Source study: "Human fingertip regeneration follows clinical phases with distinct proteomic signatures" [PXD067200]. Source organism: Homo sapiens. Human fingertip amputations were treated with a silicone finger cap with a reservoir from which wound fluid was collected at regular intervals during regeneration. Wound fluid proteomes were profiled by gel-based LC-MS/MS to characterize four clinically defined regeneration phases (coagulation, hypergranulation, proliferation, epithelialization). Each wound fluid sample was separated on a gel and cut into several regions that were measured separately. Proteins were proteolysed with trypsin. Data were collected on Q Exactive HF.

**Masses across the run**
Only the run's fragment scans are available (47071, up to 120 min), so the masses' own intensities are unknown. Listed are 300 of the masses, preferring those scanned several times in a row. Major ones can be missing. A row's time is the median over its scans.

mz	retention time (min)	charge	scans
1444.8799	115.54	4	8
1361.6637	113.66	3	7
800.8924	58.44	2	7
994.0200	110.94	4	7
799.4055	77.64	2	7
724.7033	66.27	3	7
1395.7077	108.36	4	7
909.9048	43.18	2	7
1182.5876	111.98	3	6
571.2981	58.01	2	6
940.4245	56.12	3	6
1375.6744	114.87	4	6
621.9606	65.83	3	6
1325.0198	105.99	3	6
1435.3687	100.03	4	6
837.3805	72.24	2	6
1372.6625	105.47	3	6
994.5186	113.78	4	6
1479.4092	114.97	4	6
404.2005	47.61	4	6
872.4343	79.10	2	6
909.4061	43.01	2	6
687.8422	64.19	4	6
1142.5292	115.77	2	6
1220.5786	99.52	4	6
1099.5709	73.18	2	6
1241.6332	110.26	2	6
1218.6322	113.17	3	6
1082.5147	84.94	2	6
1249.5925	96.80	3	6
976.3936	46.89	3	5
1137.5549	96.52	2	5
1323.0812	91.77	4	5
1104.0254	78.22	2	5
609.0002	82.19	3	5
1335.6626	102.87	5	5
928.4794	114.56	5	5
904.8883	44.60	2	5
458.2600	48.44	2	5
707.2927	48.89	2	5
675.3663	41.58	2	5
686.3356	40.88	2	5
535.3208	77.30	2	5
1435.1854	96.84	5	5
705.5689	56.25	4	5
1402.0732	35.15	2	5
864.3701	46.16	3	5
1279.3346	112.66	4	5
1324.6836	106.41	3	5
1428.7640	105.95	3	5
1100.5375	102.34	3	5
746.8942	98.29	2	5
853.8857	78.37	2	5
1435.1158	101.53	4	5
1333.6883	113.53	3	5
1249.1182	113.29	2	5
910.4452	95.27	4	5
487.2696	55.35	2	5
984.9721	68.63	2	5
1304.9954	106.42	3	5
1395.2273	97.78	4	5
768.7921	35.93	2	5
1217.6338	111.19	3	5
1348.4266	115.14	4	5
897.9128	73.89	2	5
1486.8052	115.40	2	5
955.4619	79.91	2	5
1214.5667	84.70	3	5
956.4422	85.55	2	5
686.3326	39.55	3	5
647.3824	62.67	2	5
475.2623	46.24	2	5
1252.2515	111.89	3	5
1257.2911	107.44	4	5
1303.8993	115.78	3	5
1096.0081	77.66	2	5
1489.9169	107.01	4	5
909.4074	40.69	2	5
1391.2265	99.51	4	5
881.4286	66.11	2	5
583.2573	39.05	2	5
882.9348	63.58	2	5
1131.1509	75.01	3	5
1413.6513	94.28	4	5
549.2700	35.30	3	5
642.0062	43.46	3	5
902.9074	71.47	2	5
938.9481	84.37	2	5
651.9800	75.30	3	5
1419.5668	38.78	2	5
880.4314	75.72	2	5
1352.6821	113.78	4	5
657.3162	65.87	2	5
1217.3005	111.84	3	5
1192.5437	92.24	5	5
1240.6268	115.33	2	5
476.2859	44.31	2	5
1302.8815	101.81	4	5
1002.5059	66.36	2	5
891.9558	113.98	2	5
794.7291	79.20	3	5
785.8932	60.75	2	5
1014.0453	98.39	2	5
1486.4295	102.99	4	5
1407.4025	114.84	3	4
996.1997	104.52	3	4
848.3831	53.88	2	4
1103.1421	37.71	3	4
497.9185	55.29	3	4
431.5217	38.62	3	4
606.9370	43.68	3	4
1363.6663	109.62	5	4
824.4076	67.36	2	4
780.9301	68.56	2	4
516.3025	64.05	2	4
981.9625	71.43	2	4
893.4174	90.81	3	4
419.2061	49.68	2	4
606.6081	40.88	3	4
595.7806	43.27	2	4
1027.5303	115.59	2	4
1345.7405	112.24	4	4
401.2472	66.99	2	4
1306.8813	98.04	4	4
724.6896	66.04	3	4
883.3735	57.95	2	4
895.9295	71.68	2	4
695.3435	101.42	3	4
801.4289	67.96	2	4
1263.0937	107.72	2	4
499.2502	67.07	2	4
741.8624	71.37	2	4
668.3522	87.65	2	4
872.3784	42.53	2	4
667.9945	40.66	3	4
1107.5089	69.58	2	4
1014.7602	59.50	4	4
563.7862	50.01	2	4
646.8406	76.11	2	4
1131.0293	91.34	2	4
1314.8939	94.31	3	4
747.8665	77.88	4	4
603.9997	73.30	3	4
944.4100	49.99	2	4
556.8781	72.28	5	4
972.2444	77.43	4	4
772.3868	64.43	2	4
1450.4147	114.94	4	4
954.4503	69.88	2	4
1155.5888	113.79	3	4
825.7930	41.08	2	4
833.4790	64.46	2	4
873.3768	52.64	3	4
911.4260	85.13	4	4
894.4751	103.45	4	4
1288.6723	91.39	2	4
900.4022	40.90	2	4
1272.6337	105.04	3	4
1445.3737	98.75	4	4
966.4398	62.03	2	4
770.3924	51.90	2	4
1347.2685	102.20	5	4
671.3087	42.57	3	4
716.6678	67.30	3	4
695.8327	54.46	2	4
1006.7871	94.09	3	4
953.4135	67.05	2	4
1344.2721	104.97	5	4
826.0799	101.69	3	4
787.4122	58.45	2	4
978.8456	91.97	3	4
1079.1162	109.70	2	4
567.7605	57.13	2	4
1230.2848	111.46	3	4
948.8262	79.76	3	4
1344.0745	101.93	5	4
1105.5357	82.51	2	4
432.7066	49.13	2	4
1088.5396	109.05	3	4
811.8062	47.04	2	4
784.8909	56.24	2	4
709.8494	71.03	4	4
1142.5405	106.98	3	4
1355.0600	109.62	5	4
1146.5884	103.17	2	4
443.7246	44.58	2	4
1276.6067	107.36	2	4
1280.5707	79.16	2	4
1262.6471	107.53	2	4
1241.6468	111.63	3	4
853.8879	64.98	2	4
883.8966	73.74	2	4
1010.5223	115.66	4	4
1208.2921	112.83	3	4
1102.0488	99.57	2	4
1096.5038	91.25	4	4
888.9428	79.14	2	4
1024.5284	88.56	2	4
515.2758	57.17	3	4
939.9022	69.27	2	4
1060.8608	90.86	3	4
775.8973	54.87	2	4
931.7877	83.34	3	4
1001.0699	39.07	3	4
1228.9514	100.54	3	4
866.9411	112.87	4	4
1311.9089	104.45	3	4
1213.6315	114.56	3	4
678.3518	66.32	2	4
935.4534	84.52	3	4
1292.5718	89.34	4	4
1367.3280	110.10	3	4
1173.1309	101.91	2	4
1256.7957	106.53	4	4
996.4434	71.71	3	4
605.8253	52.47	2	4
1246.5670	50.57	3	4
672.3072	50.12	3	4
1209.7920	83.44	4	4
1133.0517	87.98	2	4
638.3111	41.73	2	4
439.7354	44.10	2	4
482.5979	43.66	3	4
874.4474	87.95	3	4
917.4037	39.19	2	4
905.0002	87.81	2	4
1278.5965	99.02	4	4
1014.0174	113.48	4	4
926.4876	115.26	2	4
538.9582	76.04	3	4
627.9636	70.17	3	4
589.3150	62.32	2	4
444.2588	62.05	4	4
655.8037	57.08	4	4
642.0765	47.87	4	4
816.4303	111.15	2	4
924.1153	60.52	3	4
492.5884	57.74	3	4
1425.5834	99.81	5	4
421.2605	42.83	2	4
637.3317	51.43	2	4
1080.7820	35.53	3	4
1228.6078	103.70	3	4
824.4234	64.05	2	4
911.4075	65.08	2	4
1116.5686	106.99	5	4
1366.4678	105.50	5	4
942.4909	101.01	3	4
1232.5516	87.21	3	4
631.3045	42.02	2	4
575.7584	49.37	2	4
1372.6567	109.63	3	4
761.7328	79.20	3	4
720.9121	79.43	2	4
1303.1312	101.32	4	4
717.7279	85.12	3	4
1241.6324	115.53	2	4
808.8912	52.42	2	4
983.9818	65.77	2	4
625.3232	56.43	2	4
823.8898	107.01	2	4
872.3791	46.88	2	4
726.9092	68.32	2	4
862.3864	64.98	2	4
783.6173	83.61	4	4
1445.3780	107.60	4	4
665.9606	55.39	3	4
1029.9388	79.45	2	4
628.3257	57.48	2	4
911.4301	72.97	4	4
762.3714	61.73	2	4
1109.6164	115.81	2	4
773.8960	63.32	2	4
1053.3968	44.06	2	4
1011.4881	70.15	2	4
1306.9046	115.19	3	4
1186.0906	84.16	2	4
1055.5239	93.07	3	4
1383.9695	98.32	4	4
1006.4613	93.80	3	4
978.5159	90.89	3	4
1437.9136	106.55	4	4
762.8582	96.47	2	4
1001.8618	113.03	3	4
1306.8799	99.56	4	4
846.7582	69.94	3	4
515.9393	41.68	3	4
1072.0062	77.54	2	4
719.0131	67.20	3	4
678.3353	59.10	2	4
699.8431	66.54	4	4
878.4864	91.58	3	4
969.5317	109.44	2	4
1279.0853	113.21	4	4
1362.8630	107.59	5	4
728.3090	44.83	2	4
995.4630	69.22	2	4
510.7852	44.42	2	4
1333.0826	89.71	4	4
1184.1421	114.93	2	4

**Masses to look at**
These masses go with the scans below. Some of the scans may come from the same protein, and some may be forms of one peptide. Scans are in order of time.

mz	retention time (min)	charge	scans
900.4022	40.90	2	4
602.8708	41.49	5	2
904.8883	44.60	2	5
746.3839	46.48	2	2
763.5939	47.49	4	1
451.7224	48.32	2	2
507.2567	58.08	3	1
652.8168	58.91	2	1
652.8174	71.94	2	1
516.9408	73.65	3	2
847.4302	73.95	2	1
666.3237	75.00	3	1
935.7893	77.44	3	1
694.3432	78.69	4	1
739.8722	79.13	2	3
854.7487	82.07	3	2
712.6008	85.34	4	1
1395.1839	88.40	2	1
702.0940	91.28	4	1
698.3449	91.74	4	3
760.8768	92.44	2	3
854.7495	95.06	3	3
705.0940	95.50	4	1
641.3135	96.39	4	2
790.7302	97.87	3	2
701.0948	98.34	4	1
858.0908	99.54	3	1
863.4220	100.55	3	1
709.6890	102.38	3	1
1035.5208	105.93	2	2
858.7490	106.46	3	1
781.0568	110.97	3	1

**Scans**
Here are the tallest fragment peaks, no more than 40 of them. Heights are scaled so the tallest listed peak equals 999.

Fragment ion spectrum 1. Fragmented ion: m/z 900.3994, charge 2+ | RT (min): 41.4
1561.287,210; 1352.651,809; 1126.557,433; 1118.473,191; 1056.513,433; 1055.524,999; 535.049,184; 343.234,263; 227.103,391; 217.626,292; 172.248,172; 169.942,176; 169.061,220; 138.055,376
Best candidate: EGTC[Carbamidomethyl]PEAPTD[Dehydrated]EC[Carbamidomethyl]KPVK - very weak, 25% or EGTC[Carbamidomethyl]PEAPT[Dehydrated]DEC[Carbamidomethyl]KPVK - very weak, 10%
From: Serotransferrin (TF, P02787), if the peptide is right
Fragment assignments (top candidate):
169.061 b2-18
227.103 int(PE)
343.234 y3
1055.524 y9
1126.557 y10
1352.651 y12

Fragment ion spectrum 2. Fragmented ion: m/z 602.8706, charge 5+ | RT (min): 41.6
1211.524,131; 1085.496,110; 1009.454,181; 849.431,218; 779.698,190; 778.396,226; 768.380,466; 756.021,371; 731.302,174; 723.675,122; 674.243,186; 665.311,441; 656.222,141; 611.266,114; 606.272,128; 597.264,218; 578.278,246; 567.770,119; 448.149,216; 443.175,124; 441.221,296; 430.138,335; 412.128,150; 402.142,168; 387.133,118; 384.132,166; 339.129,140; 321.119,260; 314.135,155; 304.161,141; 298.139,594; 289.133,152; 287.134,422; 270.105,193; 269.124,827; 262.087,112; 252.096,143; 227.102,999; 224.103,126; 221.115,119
Best candidate: EGTC[Carbamidomethyl]PEAPTDEC[Carbamidomethyl]KPVKW[Oxidation]C[Carbamidomethyl]ALSHHER - strong, 90%
From: Serotransferrin (TF, P02787)
Fragment assignments:
221.115 y3^2+
227.102 int(PE)
262.087 int(TC[Carbamidomethyl])
270.105 b3-18
287.134 y2-17
289.133 int(C[Carbamidomethyl]K)
298.139 int(PEA)
304.161 y2
314.135 int(PTD)
387.133 int(C[Carbamidomethyl]PE)
430.138 b4-18
441.221 y3
443.175 int(PTDE)
448.149 b4
578.278 y4
597.264 y9-18^2+
606.272 y9^2+
611.266 int(PEAPTD)
665.311 y5
674.243 b6
723.675 y17^3+
731.302 int(PTDEC[Carbamidomethyl]K)
756.021 y18^3+
768.380 y12^2+
778.396 y6
779.698 y19^3+
849.431 y7
1009.454 y8
1211.524 y9

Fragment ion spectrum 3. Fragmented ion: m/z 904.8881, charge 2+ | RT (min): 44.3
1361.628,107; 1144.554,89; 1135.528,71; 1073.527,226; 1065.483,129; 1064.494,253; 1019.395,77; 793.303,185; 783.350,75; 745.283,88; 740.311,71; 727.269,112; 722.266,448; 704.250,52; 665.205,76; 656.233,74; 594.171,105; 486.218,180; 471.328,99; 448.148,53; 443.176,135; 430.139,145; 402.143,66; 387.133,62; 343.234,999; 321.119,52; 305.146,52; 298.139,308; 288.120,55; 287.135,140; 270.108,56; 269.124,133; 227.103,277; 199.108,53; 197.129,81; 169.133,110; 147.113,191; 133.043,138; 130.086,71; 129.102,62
Best candidate: EGTC[Carbamidomethyl]PEAPTDEC[Trioxidation]KPVK - very weak, 35%
From: Serotransferrin (TF, P02787), if the peptide is right
Fragment assignments:
129.102 y1-18
130.086 y1-17
133.043 immonium C(cam)
147.113 y1
169.133 int(PV-28)
197.129 int(PV)
199.108 int(PT)
227.103 int(PE)
270.108 b3-18
288.120 b3
298.139 int(PEA)
343.234 y3
387.133 int(C[Carbamidomethyl]PE)
430.139 b4-18
443.176 int(PTDE)
448.148 b4
471.328 y4
594.171 int(PTDEC[Trioxidation])
656.233 b6-18
722.266 int(PTDEC[Trioxidation]K)
727.269 b7-18
745.283 b7
1064.494 y9
1135.528 y10
1361.628 y12

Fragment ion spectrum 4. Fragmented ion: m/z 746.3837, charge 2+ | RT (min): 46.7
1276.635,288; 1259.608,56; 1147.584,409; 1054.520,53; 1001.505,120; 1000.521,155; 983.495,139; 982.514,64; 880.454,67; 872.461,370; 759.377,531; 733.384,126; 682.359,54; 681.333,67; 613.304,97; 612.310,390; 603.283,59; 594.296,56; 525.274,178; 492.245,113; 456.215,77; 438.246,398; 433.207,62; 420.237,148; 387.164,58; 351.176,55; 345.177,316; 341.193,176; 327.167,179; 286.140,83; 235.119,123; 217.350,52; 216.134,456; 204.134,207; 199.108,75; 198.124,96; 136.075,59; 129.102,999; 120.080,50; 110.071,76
Best candidate: SKEFQLFSSPHGK - very strong, 99%
From: Serotransferrin (TF, P02787)
Fragment assignments:
110.071 immonium H
120.080 immonium F
129.102 y1-18
198.124 b2-18
199.108 b2-17
204.134 y2
216.134 b2
235.119 int(PH)
327.167 b3-18
341.193 y3
345.177 b3
420.237 y4-18
438.246 y4
492.245 b4
525.274 y5
594.296 y6-18
612.310 y6
733.384 b6
759.377 y7
872.461 y8
880.454 b7
982.514 y9-18
983.495 y9-17
1000.521 y9
1054.520 b9
1147.584 y10
1259.608 y11-17
1276.635 y11

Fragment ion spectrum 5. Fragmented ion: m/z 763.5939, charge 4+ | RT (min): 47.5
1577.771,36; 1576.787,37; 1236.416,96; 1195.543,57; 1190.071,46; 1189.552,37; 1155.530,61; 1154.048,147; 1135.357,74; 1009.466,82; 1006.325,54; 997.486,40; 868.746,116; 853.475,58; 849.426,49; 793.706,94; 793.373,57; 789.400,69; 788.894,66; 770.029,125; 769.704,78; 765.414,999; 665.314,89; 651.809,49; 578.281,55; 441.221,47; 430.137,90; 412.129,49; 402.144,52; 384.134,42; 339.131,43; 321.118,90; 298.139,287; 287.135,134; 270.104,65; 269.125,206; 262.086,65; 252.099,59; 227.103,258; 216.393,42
Best candidate: EGTC[Carbamidomethyl]PEAPTDEC[Carbamidomethyl]KPVK[Carbamidomethyl]WC[Carbamidomethyl]ALSHHER - very weak, 35%
From: Serotransferrin (TF, P02787), if the peptide is right
Fragment assignments:
270.104 b3-18
287.135 y2-17
298.139 int(PEA)
430.137 b4-18
441.221 y3
578.281 y4
665.314 y5
769.704 y18^3+
788.894 y12^2+
789.400 y12^2+ isotope
793.373 y19^3+
793.706 y19^3+ isotope
849.426 y7
868.746 y21^3+
997.486 y15^2+
1009.466 y8
1154.048 y18^2+
1189.552 y19^2+
1195.543 y9
1576.787 y12

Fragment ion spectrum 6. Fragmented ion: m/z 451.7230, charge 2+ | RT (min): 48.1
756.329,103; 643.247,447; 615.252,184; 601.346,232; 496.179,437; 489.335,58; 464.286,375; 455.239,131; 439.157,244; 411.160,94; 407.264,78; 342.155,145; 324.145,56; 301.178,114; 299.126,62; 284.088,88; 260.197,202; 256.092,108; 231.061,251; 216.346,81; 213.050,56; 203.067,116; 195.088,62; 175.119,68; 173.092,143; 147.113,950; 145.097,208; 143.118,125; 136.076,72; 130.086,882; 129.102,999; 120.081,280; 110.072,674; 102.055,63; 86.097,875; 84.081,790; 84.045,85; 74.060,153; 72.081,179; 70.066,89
Best candidate: [Formyl]-DSAHGFLK - moderate, 65% or DS[Formyl]AHGFLK - very weak, 20%
From: Serotransferrin (TF, P02787)
Fragment assignments (top candidate):
84.081 immonium K-17
86.097 immonium L/I
110.072 immonium H
120.081 immonium F
129.102 y1-18
130.086 y1-17
147.113 y1
195.088 int(HG)
203.067 a2
213.050 b2-18
231.061 b2
260.197 y2
284.088 b3-18
301.178 y5^2+
342.155 int(HGF)
407.264 y3
411.160 a4
439.157 b4
455.239 int(HGFL)
464.286 y4
496.179 b5
601.346 y5
615.252 a6
643.247 b6
756.329 b7

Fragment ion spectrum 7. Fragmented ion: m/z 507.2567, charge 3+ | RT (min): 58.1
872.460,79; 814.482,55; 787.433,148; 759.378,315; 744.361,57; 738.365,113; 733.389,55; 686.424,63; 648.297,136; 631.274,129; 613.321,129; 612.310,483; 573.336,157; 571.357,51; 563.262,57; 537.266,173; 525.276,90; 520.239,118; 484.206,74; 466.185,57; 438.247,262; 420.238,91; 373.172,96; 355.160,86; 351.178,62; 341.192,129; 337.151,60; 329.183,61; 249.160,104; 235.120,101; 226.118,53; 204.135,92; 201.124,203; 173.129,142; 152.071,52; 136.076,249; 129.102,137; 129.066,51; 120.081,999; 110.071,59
Relative to scan 4, this peptide measures about 28.00 Da heavier. The peaks in common include that scan's y2, y3, y4, y5, y6, y7 and y8. Shifted by that mass: that scan's b3 to 373.172, b4 to 520.239.
Best candidate: [Formyl]-SKEFQLFSSPHGK - moderate, 80% or S[Formyl]KEFQLFSSPHGK - very weak, 10%
From: Serotransferrin (TF, P02787)
Fragment assignments (top candidate):
110.071 immonium H
120.081 immonium F
129.102 y1-18
204.135 y2
226.118 b2-18
235.120 int(PH)
341.192 y3
355.160 b3-18
373.172 b3
420.238 y4-18
438.247 y4
520.239 b4
525.276 y5
612.310 y6
631.274 b5-17
648.297 b5
744.361 b6-17
759.378 y7
872.460 y8

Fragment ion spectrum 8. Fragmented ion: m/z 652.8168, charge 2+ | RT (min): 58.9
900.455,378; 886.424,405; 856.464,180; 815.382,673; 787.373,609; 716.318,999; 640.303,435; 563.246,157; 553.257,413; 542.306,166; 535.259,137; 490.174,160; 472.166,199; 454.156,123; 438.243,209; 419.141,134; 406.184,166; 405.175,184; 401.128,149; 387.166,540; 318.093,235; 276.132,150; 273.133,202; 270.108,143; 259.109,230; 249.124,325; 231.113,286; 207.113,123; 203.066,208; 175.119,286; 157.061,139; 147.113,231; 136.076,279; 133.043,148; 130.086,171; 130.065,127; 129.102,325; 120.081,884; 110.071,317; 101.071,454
Best candidate: EFQLFSS[Formyl]PHGK - weak, 50% or EFQLFS[Formyl]SPHGK - very weak, 35%
From: Serotransferrin (TF, P02787)
Fragment assignments (top candidate):
101.071 immonium Q
110.071 immonium H
120.081 immonium F
129.102 y1-18
130.086 y1-17
147.113 y1
249.124 a2
259.109 b2-18
387.166 b3-18
405.175 b3
438.243 y4
535.259 y5-18
640.303 y6
787.373 y7
900.455 y8

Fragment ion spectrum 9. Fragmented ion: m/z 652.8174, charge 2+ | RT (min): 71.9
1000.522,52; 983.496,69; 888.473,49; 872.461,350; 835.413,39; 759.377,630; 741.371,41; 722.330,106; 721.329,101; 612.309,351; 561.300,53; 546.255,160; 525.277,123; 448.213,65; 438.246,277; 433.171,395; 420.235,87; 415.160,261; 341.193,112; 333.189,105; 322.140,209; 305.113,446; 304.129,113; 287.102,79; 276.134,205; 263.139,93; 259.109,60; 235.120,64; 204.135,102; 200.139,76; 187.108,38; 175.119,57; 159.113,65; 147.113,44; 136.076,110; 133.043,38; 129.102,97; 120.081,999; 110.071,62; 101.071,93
Relative to scan 4, the neutral mass is about 187.13 Da lighter. Shared peaks include that scan's y2, y3, y4, y5, y6, y7, y8 and y9. Shifted by that mass: that scan's b4 to 305.113 (b2 here), b6 to 546.255 (b4 here).
Best candidate: [Formyl]-EFQLFSSPHGK - strong, 90%
From: Serotransferrin (TF, P02787)
Fragment assignments:
101.071 immonium Q
110.071 immonium H
120.081 immonium F
129.102 y1-18
147.113 y1
187.108 y2-17
204.135 y2
235.120 int(PH)
263.139 y5^2+
276.134 int(FQ)
287.102 b2-18
304.129 int(FSS-18)
305.113 b2
322.140 int(FSS)
341.193 y3
415.160 b3-18
420.235 y4-18
433.171 b3
438.246 y4
525.277 y5
546.255 b4
612.309 y6
741.371 y7-18
759.377 y7
872.461 y8
983.496 y9-17
1000.522 y9

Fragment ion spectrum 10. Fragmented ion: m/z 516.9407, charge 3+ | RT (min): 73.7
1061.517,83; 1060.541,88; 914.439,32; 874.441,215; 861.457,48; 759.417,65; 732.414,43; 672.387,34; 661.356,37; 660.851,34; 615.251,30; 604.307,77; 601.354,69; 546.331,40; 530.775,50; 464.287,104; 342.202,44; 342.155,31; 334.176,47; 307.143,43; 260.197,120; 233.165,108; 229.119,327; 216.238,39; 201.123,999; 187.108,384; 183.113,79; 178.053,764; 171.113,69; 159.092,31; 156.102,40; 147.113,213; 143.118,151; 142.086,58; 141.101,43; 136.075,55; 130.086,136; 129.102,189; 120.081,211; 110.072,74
Best candidate: DLLFK[Carboxymethyl]DSAHGFLK - moderate, 75%
From: Serotransferrin (TF, P02787), if the peptide is right
Fragment assignments:
110.072 immonium H
120.081 immonium F
129.102 y1-18
130.086 y1-17
147.113 y1
201.123 a2
229.119 b2
260.197 y2
334.176 int(FK[Carboxymethyl])
342.155 int(HGF)
342.202 b3
464.287 y4
530.775 y9^2+
604.307 y10^2+
660.851 y11^2+
661.356 y11^2+ isotope
672.387 y6
759.417 y7
874.441 y8
1060.541 y9

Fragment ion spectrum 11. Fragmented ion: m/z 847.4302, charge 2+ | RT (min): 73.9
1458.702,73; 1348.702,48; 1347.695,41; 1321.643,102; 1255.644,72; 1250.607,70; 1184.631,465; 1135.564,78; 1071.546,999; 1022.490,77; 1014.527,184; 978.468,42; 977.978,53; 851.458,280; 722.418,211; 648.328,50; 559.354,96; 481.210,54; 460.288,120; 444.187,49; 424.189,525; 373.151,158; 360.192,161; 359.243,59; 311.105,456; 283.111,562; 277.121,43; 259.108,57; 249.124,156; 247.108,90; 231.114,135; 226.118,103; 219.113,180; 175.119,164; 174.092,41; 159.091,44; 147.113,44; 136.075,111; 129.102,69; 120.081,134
Best candidate: AKM[Oxidation]YLGYEYVTAIR - strong, 90%
From: Serotransferrin (TF, P02787)
Fragment assignments:
136.075 immonium Y
175.119 y1
283.111 int(M[Oxidation]Y-28)
311.105 int(M[Oxidation]Y)
359.243 y3
424.189 int(M[Oxidation]YL)
460.288 y4
481.210 int(M[Oxidation]YLG)
559.354 y5
722.418 y6
851.458 y7
1014.527 y8
1071.546 y9
1184.631 y10
1347.695 y11
1348.702 y11 isotope

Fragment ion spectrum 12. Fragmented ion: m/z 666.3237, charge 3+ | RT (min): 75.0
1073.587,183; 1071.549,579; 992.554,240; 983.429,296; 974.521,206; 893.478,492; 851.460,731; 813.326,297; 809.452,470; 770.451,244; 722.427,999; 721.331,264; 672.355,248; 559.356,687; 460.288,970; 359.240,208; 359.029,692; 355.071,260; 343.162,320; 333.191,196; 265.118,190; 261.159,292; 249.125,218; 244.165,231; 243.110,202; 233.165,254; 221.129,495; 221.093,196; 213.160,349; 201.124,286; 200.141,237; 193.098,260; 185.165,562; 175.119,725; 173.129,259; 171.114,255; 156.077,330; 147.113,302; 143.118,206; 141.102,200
Best candidate: M[Oxidation]DAK[Carbamidomethyl]MYLGYEYVTAIR - very weak, 35% or M[Oxidation]DAKM[Carbamidomethyl]YLGYEYVTAIR - very weak, 10% or [Carbamidomethyl]-MDAKM[Oxidation]YLGYEYVTAIR - very weak, 10% or M[Oxidation]D[Carbamidomethyl]AKMYLGYEYVTAIR - very weak, 10%
From: Serotransferrin (TF, P02787), if the peptide is right
Fragment assignments (top candidate):
175.119 y1
359.240 y3
460.288 y4
559.356 y5
813.326 b6
851.460 y7
983.429 b8
1071.549 y9

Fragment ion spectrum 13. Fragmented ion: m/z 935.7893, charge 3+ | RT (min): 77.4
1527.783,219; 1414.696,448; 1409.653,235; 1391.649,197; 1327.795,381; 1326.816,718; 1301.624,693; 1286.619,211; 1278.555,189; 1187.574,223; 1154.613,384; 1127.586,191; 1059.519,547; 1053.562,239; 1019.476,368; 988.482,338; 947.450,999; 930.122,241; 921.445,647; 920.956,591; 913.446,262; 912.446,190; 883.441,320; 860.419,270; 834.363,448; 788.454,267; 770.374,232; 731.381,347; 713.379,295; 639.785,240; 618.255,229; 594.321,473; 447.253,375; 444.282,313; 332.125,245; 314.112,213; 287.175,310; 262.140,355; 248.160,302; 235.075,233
Best candidate: SM[Oxidation]GGKEDLIW[Oxidation]ELLNQAQEHFGKDK - moderate, 75%
From: Serotransferrin (TF, P02787), if the peptide is right
Fragment assignments:
235.075 b2
262.140 y2
314.112 int(W[Oxidation]E-18)
332.125 int(W[Oxidation]E)
447.253 y4
594.321 y5
639.785 b11^2+
713.379 y6-18
731.381 y6
834.363 b8
860.419 y7
920.956 y15-18^2+
921.445 y15-17^2+
930.122 precursor-17^3+
947.450 b9
988.482 y8
1059.519 y9
1187.574 y10
1278.555 b11
1301.624 y11
1391.649 b12
1414.696 y12
1527.783 y13

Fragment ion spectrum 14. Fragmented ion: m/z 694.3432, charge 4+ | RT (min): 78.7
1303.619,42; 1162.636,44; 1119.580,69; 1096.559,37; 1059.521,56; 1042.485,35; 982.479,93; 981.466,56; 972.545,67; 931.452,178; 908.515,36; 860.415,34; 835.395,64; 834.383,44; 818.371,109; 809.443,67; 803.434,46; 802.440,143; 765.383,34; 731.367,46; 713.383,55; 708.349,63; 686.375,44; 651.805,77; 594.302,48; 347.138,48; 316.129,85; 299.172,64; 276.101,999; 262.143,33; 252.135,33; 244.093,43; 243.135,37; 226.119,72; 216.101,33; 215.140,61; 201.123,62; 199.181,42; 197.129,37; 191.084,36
Best candidate: SMGGKEDLIWELLN[Deamidated]QAQEHFGKDK - moderate, 80% or SMGGKEDLIWELLNQ[Deamidated]AQEHFGKDK - very weak, 10%
From: Serotransferrin (TF, P02787)
Fragment assignments (top candidate):
191.084 a2
215.140 int(EL-28)
243.135 int(EL)
244.093 int(N[Deamidated]Q)
262.143 y2
276.101 b3
316.129 int(WE)
594.302 y10^2+
651.805 y11^2+
708.349 y12^2+
713.383 y6-18
818.371 b8
860.415 y7
931.452 b9
1042.485 y9-17
1059.521 y9

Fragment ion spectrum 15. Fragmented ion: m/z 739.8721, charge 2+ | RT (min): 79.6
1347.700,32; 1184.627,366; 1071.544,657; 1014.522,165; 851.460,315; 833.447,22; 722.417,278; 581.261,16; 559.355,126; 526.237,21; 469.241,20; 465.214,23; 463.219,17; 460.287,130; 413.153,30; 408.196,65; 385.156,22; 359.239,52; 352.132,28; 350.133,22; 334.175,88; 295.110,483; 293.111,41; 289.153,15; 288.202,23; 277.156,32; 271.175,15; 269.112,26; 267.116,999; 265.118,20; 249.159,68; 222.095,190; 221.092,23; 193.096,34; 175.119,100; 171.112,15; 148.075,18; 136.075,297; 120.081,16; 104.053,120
Relative to scan 11, this peptide measures about 215.12 Da lighter. Shared peaks include that scan's y4, y5, y6, y7, y8, y9, y10 and y11.
Best candidate: MYLGYEYVTAIR - very strong, 99%
From: Serotransferrin (TF, P02787)
Fragment assignments:
104.053 immonium M
136.075 immonium Y
171.112 int(LG)
175.119 y1
193.096 int(GY-28)
221.092 int(GY)
249.159 int(YL-28)
265.118 int(YE-28)
267.116 a2
271.175 y2-17
277.156 int(YL)
288.202 y2
293.111 int(YE)
295.110 b2
334.175 int(YLG)
350.133 int(GYE)
359.239 y3
408.196 b3
460.287 y4
463.219 int(LGYE)
465.214 b4
559.355 y5
722.417 y6
833.447 y7-18
851.460 y7
1014.522 y8
1071.544 y9
1184.627 y10
1347.700 y11

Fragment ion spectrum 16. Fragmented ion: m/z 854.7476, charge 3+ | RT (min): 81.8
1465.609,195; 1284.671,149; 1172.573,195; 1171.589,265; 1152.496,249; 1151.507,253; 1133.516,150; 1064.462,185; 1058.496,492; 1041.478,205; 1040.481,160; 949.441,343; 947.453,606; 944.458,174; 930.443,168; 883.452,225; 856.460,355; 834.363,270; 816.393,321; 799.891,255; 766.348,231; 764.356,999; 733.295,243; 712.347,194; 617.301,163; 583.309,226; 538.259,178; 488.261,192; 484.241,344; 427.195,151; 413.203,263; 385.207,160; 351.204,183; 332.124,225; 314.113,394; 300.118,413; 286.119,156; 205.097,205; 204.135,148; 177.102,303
Best candidate: SM[Oxidation]GGKEDLIW[Oxidation]ELLNQAQEHFGK - moderate, 70%
From: Serotransferrin (TF, P02787), if the peptide is right
Fragment assignments:
204.135 y2
351.204 y3
488.261 y4
617.301 y5
799.891 y13-17^2+
816.393 y7
834.363 b8
883.452 b9-64
944.458 y8
947.453 b9
1040.481 y9-18
1041.478 y9-17
1058.496 y9
1171.589 y10
1284.671 y11

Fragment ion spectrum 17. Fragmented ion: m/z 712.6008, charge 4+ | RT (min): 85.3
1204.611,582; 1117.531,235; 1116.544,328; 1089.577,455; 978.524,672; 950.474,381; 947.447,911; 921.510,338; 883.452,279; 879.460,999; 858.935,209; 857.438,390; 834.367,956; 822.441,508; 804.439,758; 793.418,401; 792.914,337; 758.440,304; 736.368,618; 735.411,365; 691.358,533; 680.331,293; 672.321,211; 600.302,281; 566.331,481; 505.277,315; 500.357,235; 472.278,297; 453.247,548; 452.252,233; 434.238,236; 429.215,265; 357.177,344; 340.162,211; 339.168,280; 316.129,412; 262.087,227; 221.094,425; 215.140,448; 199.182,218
Best candidate: SM[Oxidation]GGKEDLIWELLNQAQEHFGK[Carboxymethyl]DK - very weak, 30%
From: Serotransferrin (TF, P02787), if the peptide is right
Fragment assignments:
262.087 int(M[Oxidation]GG)
429.215 int(IWE)
680.331 y11^2+
736.368 b13-17^2+
793.418 y13^2+
834.367 b8
883.452 b9-64
947.447 b9
1117.531 y9

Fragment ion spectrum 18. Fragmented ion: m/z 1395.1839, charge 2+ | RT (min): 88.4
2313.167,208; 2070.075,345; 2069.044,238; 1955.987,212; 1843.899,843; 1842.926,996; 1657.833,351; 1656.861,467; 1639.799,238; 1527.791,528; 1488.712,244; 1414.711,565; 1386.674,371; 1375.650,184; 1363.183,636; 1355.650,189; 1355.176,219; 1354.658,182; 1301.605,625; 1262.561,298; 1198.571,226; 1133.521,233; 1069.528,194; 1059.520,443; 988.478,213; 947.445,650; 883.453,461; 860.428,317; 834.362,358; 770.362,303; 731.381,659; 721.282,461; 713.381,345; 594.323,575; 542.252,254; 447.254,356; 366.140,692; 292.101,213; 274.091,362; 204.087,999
Best candidate: SM[Oxidation]GGKEDLIWELLNQAQEHFGKDK - very strong, 99%
From: Serotransferrin (TF, P02787)
Fragment assignments:
292.101 b3
447.254 y4
542.252 b6-64
594.323 y5
713.381 y6-18
721.282 b7
731.381 y6
770.362 b8-64
834.362 b8
860.428 y7
883.453 b9-64
947.445 b9
988.478 y8
1059.520 y9
1069.528 b10-64
1133.521 b10
1198.571 b11-64
1262.561 b11
1301.605 y11
1363.183 precursor-64^2+
1375.650 b12
1386.674 precursor-17^2+
1414.711 y12
1488.712 b13
1527.791 y13
1639.799 y14-17
1656.861 y14
1842.926 y15
1955.987 y16
2069.044 y17
2313.167 y19

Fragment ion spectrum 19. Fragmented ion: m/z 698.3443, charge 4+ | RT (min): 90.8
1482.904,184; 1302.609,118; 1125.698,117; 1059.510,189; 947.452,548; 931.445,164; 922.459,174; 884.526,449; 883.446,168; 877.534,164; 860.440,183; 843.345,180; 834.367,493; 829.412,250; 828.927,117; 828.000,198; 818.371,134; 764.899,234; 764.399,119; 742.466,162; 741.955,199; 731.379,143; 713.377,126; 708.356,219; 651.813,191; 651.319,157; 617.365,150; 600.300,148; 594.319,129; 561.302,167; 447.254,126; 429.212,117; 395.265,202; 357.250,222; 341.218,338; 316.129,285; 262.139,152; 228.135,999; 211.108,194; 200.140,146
Compared with scan 18, the neutral mass is about 0.99 Da heavier. Shared peaks include scan 18's b8, b9, y4, y5, y6, y7 and y9. Moved by the same mass: that scan's y11 to 1302.609.
Best candidate: SM[Oxidation]GGKEDLIWELLN[Deamidated]QAQEHFGKDK - moderate, 70% or SM[Oxidation]GGKEDLIWELLNQ[Deamidated]AQEHFGKDK - very weak, 20% or SM[Oxidation]GGKEDLIWELLNQAQEHFGKDK as its M+1 isotope - very weak, 10%
From: Serotransferrin (TF, P02787)
Fragment assignments (top candidate):
262.139 y2
429.212 int(IWE)
447.254 y4
594.319 y5
651.813 y11^2+
708.356 y12^2+
713.377 y6-18
731.379 y6
764.899 y13^2+
829.412 y14^2+
834.367 b8
860.440 y7
922.459 y15^2+
947.452 b9
1059.510 y9
1302.609 y11

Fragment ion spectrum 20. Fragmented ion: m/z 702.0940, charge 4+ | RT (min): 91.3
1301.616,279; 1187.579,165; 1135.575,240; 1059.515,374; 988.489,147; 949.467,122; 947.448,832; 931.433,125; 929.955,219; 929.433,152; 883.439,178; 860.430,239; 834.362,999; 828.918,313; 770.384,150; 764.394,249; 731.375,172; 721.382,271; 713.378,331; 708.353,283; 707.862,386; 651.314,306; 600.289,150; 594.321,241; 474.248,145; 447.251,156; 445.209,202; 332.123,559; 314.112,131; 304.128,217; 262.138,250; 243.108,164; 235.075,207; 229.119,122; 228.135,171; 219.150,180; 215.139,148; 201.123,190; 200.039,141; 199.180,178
Against scan 18, this peptide measures about 15.99 Da heavier. Shared peaks include scan 18's b9, y4, y5, y6, y7, y8, y9 and y11.
Best candidate: SM[Oxidation]GGKEDLIW[Oxidation]ELLNQAQEHFGKDK - strong, 90%
From: Serotransferrin (TF, P02787)
Fragment assignments:
201.123 int(DL-28)
228.135 int(LN)
229.119 int(DL)
235.075 b2
243.108 int(NQ)
262.138 y2
304.128 int(W[Oxidation]E-28)
314.112 int(W[Oxidation]E-18)
332.123 int(W[Oxidation]E)
445.209 int(IW[Oxidation]E)
447.251 y4
594.321 y5
651.314 y11^2+
707.862 y12^2+
713.378 y6-18
731.375 y6
764.394 y13^2+
828.918 y14^2+
834.362 b8
860.430 y7
929.433 b9-18
929.955 y15^2+
947.448 b9
988.489 y8
1059.515 y9
1187.579 y10
1301.616 y11

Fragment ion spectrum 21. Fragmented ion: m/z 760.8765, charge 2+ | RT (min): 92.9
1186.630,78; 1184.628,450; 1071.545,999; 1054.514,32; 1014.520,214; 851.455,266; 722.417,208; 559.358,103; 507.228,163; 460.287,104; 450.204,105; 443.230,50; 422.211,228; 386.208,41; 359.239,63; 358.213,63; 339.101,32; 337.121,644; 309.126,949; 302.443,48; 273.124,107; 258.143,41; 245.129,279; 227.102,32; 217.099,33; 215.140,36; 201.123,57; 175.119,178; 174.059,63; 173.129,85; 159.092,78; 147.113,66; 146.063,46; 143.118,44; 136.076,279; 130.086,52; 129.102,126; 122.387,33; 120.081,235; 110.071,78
Relative to scan 15, this peptide measures about 42.01 Da heavier. Shared peaks include scan 15's y3, y4, y5, y6, y7, y8, y9 and y10. Shifted by that mass: that scan's b2 to 337.121, b3 to 450.204, b4 to 507.228.
Best candidate: [Delta:H(2)C(2)]-M[Oxidation]YLGYEYVTAIR - strong, 90%
From: Serotransferrin (TF, P02787)
Fragment assignments:
136.076 immonium Y
146.063 a1
173.129 int(VT-28)
174.059 b1
175.119 y1
201.123 int(VT)
273.124 b2-64
309.126 a2
337.121 b2
359.239 y3
386.208 b3-64
422.211 a3
443.230 b4-64
450.204 b3
460.287 y4
507.228 b4
559.358 y5
722.417 y6
851.455 y7
1014.520 y8
1054.514 y9-17
1071.545 y9
1184.628 y10

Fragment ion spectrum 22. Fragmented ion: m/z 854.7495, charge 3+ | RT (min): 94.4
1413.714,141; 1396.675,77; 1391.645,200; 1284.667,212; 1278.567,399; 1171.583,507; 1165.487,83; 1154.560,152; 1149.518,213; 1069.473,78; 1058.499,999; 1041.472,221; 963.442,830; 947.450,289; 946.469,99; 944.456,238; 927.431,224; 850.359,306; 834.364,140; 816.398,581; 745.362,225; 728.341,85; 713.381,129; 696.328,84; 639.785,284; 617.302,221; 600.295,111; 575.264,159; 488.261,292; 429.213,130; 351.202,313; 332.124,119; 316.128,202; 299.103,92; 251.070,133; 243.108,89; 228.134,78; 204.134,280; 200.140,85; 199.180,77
Compared with scan 20, this peptide measures about 243.12 Da lighter. Moved by the same mass: scan 20's y4 to 204.134 (y2 here), y5 to 351.202 (y3 here), y6 to 488.261 (y4 here), y7 to 617.302 (y5 here), y8 to 745.362 (y6 here).
Best candidate: SM[Dioxidation]GGKEDLIWELLNQAQEHFGK - strong, 85%
From: Serotransferrin (TF, P02787)
Fragment assignments:
200.140 int(LN-28)
204.134 y2
228.134 int(LN)
243.108 int(NQ)
251.070 b2
316.128 int(WE)
351.202 y3
429.213 int(IWE)
488.261 y4
575.264 b10^2+
617.302 y5
639.785 b11^2+
696.328 b12^2+
728.341 y6-17
745.362 y6
816.398 y7
850.359 b8
927.431 y8-17
944.456 y8
963.442 b9
1041.472 y9-17
1058.499 y9
1149.518 b10
1154.560 y10-17
1171.583 y10
1278.567 b11
1284.667 y11
1391.645 b12
1396.675 y12-17
1413.714 y12

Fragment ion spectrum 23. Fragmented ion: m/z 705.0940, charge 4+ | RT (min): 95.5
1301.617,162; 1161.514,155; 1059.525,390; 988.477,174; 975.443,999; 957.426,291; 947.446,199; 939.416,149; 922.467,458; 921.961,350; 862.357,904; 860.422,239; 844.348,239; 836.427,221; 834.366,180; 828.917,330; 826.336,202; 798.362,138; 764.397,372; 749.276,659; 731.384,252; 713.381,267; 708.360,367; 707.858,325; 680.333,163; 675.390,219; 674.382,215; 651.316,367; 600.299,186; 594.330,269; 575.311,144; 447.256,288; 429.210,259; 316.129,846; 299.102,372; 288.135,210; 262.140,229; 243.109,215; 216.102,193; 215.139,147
Best candidate: [Formyl]-SM[Oxidation]GGKEDLIWELLNQAQEHFGKDK - weak, 45% or S[Formyl]M[Oxidation]GGKEDLIWELLNQAQEHFGKDK - very weak, 30%
From: Serotransferrin (TF, P02787), if the peptide is right
Fragment assignments (top candidate):
243.109 int(NQ)
262.140 y2
288.135 int(WE-28)
316.129 int(WE)
429.210 int(IWE)
447.256 y4
594.330 y5
651.316 y11^2+
707.858 y12^2+
708.360 y12^2+ isotope
713.381 y6-18
731.384 y6
749.276 b7
764.397 y13^2+
798.362 b8-64
828.917 y14^2+
834.366 a8
844.348 b8-18
860.422 y7
862.357 b8
921.961 y15^2+
922.467 y15^2+ isotope
947.446 a9
957.426 b9-18
975.443 b9
988.477 y8
1059.525 y9
1161.514 b10
1301.617 y11

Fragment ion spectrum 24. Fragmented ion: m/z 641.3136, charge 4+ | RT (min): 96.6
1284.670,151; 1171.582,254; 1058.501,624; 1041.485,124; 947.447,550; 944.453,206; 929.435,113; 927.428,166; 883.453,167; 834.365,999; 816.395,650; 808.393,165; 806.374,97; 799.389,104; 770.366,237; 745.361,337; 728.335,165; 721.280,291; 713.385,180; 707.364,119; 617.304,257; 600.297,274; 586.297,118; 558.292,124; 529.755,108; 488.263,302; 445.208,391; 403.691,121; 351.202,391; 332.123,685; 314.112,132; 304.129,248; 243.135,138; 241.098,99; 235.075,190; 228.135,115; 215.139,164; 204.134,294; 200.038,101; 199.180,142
Relative to scan 18, the neutral mass is about 227.13 Da lighter. Recurring here: scan 18's b7, b8 and b9.
Best candidate: SM[Oxidation]GGKEDLIW[Oxidation]ELLNQAQEHFGK - strong, 90%
From: Serotransferrin (TF, P02787)
Fragment assignments:
204.134 y2
215.139 int(EL-28)
228.135 int(LN)
235.075 b2
243.135 int(EL)
304.129 int(W[Oxidation]E-28)
314.112 int(W[Oxidation]E-18)
332.123 int(W[Oxidation]E)
351.202 y3
445.208 int(IW[Oxidation]E)
488.263 y4
529.755 y9^2+
558.292 int(LIW[Oxidation]E)
586.297 y10^2+
617.304 y5
707.364 y12^2+
721.280 b7
728.335 y6-17
745.361 y6
770.366 b8-64
806.374 a8
808.393 y13^2+
816.395 y7
834.365 b8
883.453 b9-64
927.428 y8-17
929.435 b9-18
944.453 y8
947.447 b9
1058.501 y9
1171.582 y10
1284.670 y11

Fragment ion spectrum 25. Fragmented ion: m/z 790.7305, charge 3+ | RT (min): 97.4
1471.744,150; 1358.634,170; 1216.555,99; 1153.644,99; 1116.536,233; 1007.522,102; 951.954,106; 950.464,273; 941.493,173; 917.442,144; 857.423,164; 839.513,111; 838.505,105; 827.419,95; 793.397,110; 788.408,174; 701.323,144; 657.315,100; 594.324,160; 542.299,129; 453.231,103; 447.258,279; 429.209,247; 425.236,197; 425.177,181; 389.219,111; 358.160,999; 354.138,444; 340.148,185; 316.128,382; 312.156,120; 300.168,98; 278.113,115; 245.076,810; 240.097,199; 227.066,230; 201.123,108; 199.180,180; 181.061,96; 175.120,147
Best candidate: EDLIWELLNQAQEH[Carbamidomethyl]FGKDK - moderate, 75%
From: Serotransferrin (TF, P02787), if the peptide is right
Fragment assignments:
227.066 b2-18
245.076 b2
300.168 int(IW)
316.128 int(WE)
340.148 b3-18
358.160 b3
429.209 int(IWE)
447.258 y4
453.231 b4-18
542.299 int(LIWE)
594.324 y5
657.315 b5
788.408 y6
857.423 y14^2+
917.442 y7
950.464 y15^2+
1116.536 y9
1358.634 y11
1471.744 y12

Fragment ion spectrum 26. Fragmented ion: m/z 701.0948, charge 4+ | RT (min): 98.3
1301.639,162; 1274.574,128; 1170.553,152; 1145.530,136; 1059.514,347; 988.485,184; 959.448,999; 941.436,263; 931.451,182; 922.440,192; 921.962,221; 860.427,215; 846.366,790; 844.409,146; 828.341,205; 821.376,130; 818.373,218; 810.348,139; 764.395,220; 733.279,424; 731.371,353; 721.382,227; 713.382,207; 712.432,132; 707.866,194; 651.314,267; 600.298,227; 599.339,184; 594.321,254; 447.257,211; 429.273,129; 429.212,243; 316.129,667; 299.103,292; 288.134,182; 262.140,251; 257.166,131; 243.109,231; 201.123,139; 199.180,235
Best candidate: [Formyl]-SMGGKEDLIWELLNQAQEHFGKDK - weak, 50% or S[Formyl]MGGKEDLIWELLNQAQEHFGKDK - very weak, 30%
From: Serotransferrin (TF, P02787), if the peptide is right
Fragment assignments (top candidate):
243.109 int(NQ)
262.140 y2
288.134 int(WE-28)
316.129 int(WE)
429.212 int(IWE)
447.257 y4
594.321 y5
651.314 y11^2+
707.866 y12^2+
713.382 y6-18
733.279 b7
764.395 y13^2+
818.373 a8
846.366 b8
860.427 y7
921.962 y15^2+
931.451 a9
941.436 b9-18
959.448 b9
988.485 y8
1059.514 y9
1145.530 b10
1170.553 y10-17
1274.574 b11
1301.639 y11

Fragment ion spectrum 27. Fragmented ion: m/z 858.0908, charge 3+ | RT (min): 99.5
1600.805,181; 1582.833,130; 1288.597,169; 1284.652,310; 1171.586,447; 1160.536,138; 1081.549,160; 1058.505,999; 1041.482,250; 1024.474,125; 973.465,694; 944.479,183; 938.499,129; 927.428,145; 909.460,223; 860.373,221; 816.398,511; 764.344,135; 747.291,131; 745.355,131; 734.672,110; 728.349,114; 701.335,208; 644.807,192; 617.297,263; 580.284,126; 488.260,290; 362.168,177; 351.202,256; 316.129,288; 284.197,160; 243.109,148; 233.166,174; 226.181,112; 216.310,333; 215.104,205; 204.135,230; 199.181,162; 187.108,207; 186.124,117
Relative to scan 24, the neutral mass is about 10.03 Da heavier. The peaks in common include that scan's y3, y4, y5, y6, y7, y9, y10 and y11.
Best candidate: [Delta:H(2)C(2)]-SM[Oxidation]GGKEDLIWELLNQAQEHFGK - moderate, 75%
From: Serotransferrin (TF, P02787), if the peptide is right
Fragment assignments:
186.124 y2-18
187.108 y2-17
204.135 y2
243.109 b5-18^2+
316.129 int(WE)
351.202 y3
488.260 y4
580.284 b10^2+
617.297 y5
644.807 b11^2+
701.335 b12^2+
728.349 y6-17
745.355 y6
747.291 b7
816.398 y7
860.373 b8
909.460 b9-64
927.428 y8-17
973.465 b9
1041.482 y9-17
1058.505 y9
1171.586 y10
1284.652 y11
1288.597 b11

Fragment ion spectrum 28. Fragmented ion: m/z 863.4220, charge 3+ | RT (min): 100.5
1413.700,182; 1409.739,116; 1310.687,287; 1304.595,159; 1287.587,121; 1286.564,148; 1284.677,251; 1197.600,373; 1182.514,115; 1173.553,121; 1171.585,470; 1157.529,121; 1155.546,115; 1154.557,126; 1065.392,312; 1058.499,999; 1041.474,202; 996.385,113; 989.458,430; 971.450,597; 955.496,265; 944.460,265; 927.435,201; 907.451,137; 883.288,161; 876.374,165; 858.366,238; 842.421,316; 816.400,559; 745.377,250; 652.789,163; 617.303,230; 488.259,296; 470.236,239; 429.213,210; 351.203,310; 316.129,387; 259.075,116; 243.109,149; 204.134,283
Against scan 24, the neutral mass is about 26.02 Da heavier. Recurring here: that scan's y3, y4, y5, y7, y8, y9, y10 and y11.
Best candidate: [Acetyl]-SM[Oxidation]GGKEDLIWELLNQAQEHFGK - strong, 90%
From: Serotransferrin (TF, P02787)
Fragment assignments:
204.134 y2
243.109 int(NQ)
259.075 b2-18
316.129 b6-17^2+
351.203 y3
429.213 int(IWE)
488.259 y4
617.303 y5
652.789 b11^2+
816.400 y7
858.366 b8-18
876.374 b8
927.435 y8-17
944.460 y8
971.450 b9-18
989.458 b9
1041.474 y9-17
1058.499 y9
1154.557 y10-17
1157.529 b10-18
1171.585 y10
1284.677 y11
1286.564 b11-18
1304.595 b11
1413.700 y12

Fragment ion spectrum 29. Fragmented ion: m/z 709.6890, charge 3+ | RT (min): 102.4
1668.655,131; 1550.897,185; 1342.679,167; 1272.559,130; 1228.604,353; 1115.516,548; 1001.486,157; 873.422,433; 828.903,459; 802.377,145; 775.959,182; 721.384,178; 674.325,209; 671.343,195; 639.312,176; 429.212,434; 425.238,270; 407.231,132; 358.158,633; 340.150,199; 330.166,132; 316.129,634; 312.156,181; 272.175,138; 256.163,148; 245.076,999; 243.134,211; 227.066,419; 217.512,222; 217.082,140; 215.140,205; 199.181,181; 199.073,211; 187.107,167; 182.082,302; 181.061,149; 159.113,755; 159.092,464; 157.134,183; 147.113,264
Best candidate: EDLIWELLNQAQEH[Carbamidomethyl]FGK - weak, 60% or EDLIWELLNQAQE[Carbamidomethyl]HFGK - very weak, 10%
From: Serotransferrin (TF, P02787), if the peptide is right
Fragment assignments (top candidate):
147.113 y1
159.092 immonium W
187.107 y2-17
215.140 int(EL-28)
217.082 a2
227.066 b2-18
243.134 int(EL)
245.076 b2
316.129 int(WE)
330.166 a3
340.150 b3-18
358.158 b3
429.212 int(IWE)
639.312 b5-18
671.343 y11^2+
674.325 y5
802.377 y6
828.903 y13^2+
873.422 y7
1001.486 y8
1115.516 y9
1228.604 y10

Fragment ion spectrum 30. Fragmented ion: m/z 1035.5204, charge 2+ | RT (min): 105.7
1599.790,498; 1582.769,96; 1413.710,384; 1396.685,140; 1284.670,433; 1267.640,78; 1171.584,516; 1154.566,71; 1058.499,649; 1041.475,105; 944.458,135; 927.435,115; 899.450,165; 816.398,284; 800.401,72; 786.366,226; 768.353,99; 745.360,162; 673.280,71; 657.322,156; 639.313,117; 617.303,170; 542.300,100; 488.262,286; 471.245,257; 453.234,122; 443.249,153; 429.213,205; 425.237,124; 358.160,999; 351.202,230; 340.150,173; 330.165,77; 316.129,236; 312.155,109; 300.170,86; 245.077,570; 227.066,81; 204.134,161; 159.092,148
Relative to scan 24, this peptide measures about 492.20 Da lighter. Shared peaks include scan 24's y4, y5, y6, y7, y8, y9, y10 and y11.
Best candidate: EDLIWELLNQAQEHFGK - very strong, 99%
From: Serotransferrin (TF, P02787)
Fragment assignments:
159.092 immonium W
204.134 y2
227.066 b2-18
245.077 b2
300.170 int(IW)
316.129 int(WE)
330.165 a3
340.150 b3-18
351.202 y3
358.160 b3
429.213 int(IWE)
443.249 a4
453.234 b4-18
471.245 b4
488.262 y4
542.300 int(LIWE)
617.303 y5
639.313 b5-18
657.322 b5
745.360 y6
768.353 b6-18
786.366 b6
800.401 y13^2+
816.398 y7
899.450 b7
927.435 y8-17
944.458 y8
1041.475 y9-17
1058.499 y9
1154.566 y10-17
1171.584 y10
1267.640 y11-17
1284.670 y11
1396.685 y12-17
1413.710 y12
1582.769 b13
1599.790 y13

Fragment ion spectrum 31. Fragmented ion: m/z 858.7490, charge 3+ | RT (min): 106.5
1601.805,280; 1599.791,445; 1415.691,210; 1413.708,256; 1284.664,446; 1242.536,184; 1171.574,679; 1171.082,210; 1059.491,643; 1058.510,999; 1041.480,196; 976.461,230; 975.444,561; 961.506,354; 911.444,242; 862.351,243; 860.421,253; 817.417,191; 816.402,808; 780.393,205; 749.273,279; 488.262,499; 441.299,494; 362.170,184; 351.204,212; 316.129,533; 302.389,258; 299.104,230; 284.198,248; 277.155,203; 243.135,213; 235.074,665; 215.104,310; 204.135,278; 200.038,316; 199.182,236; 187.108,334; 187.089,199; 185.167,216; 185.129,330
Best candidate: SM[Oxidation]GGK[Formyl]EDLIWELLNQAQEHFGK - weak, 40% or [Formyl]-SM[Oxidation]GGKEDLIWELLNQAQEHFGK - very weak, 20% or S[Formyl]M[Oxidation]GGKEDLIWELLNQAQEHFGK - very weak, 5%
From: Serotransferrin (TF, P02787), if the peptide is right
Fragment assignments (top candidate):
187.108 y2-17
204.135 y2
235.074 b2
243.135 int(EL)
316.129 int(WE)
351.204 y3
488.262 y4
749.273 b7
816.402 y7
862.351 b8
911.444 b9-64
975.444 b9
1041.480 y9-17
1058.510 y9
1171.574 y10
1284.664 y11
1413.708 y12
1599.791 y13

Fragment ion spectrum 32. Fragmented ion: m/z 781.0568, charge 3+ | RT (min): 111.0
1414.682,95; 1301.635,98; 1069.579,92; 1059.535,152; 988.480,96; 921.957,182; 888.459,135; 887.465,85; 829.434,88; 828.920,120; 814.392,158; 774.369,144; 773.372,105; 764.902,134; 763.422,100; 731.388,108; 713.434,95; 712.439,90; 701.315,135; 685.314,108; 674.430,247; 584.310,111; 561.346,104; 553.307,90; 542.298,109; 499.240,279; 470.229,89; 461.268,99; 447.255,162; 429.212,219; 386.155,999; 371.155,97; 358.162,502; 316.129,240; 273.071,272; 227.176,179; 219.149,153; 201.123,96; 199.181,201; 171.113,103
Against scan 18, this peptide measures about 448.20 Da lighter. The peaks in common include that scan's y4, y6, y8, y9 and y12. Moved by the same mass: that scan's b7 to 273.071 (b2 here), b8 to 386.155 (b3 here), b9 to 499.240 (b4 here), b10 to 685.314 (b5 here).
Best candidate: [Formyl]-EDLIWELLNQAQEHFGKDK - strong, 90%
From: Serotransferrin (TF, P02787)
Fragment assignments:
199.181 int(LI-28)
227.176 int(LI)
273.071 b2
316.129 int(WE)
358.162 a3
386.155 b3
429.212 int(IWE)
447.255 y4
499.240 b4
542.298 int(LIWE)
685.314 b5
731.388 y6
828.920 y14^2+
921.957 y15^2+
988.480 y8
1059.535 y9
1301.635 y11
1414.682 y12

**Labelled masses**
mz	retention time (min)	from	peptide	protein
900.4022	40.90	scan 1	EGTC[Carbamidomethyl]PEAPTD[Dehydrated]EC[Carbamidomethyl]KPVK (only a guess)	TF, if the peptide is right
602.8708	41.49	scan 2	EGTC[Carbamidomethyl]PEAPTDEC[Carbamidomethyl]KPVKW[Oxidation]C[Carbamidomethyl]ALSHHER	TF
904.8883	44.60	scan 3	EGTC[Carbamidomethyl]PEAPTDEC[Trioxidation]KPVK (only a guess)	TF, if the peptide is right
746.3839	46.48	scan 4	SKEFQLFSSPHGK	TF
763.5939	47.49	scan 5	EGTC[Carbamidomethyl]PEAPTDEC[Carbamidomethyl]KPVK[Carbamidomethyl]WC[Carbamidomethyl]ALSHHER (only a guess)	TF, if the peptide is right
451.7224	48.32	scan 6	[Formyl]-DSAHGFLK (site uncertain)	TF
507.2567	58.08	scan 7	[Formyl]-SKEFQLFSSPHGK (site uncertain)	TF
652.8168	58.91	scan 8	EFQLFSS[Formyl]PHGK (site uncertain)	TF
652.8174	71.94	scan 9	[Formyl]-EFQLFSSPHGK	TF
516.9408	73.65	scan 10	DLLFK[Carboxymethyl]DSAHGFLK (uncertain)	TF, if the peptide is right
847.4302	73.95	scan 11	AKM[Oxidation]YLGYEYVTAIR	TF
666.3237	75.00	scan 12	M[Oxidation]DAK[Carbamidomethyl]MYLGYEYVTAIR (only a guess)	TF, if the peptide is right
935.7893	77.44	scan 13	SM[Oxidation]GGKEDLIW[Oxidation]ELLNQAQEHFGKDK (uncertain)	TF, if the peptide is right
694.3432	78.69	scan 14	SMGGKEDLIWELLN[Deamidated]QAQEHFGKDK (site uncertain)	TF
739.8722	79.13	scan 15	MYLGYEYVTAIR	TF
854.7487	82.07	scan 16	SM[Oxidation]GGKEDLIW[Oxidation]ELLNQAQEHFGK (uncertain)	TF, if the peptide is right
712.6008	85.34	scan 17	SM[Oxidation]GGKEDLIWELLNQAQEHFGK[Carboxymethyl]DK (only a guess)	TF, if the peptide is right
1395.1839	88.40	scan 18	SM[Oxidation]GGKEDLIWELLNQAQEHFGKDK	TF
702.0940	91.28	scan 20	SM[Oxidation]GGKEDLIW[Oxidation]ELLNQAQEHFGKDK	TF
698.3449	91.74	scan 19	SM[Oxidation]GGKEDLIWELLN[Deamidated]QAQEHFGKDK (modification uncertain)	TF
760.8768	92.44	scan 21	[Delta:H(2)C(2)]-M[Oxidation]YLGYEYVTAIR	TF
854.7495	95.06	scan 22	SM[Dioxidation]GGKEDLIWELLNQAQEHFGK	TF
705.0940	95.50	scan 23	[Formyl]-SM[Oxidation]GGKEDLIWELLNQAQEHFGKDK (only a guess)	TF, if the peptide is right
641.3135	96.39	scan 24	SM[Oxidation]GGKEDLIW[Oxidation]ELLNQAQEHFGK	TF
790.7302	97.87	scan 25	EDLIWELLNQAQEH[Carbamidomethyl]FGKDK (uncertain)	TF, if the peptide is right
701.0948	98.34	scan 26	[Formyl]-SMGGKEDLIWELLNQAQEHFGKDK (only a guess)	TF, if the peptide is right
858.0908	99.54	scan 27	[Delta:H(2)C(2)]-SM[Oxidation]GGKEDLIWELLNQAQEHFGK (uncertain)	TF, if the peptide is right
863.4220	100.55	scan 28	[Acetyl]-SM[Oxidation]GGKEDLIWELLNQAQEHFGK	TF
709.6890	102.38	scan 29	EDLIWELLNQAQEH[Carbamidomethyl]FGK (uncertain)	TF, if the peptide is right
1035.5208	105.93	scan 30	EDLIWELLNQAQEHFGK	TF
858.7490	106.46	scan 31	SM[Oxidation]GGK[Formyl]EDLIWELLNQAQEHFGK (only a guess)	TF, if the peptide is right
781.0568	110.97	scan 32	[Formyl]-EDLIWELLNQAQEHFGKDK	TF

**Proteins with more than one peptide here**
- Scans 2, 4, 6, 7, 8, 9, 11, 14, 15, 18, 19, 20, 21, 22, 24, 28, 30 and 32: 10 peptides of Serotransferrin (TF, P02787). These scans cover residues 274-310, 316-323, 330-343 and 347-371 of its 698 residues. Scans 1, 3, 5, 10, 12, 13, 16, 17, 23, 25, 26, 27, 29 and 31 may belong here too.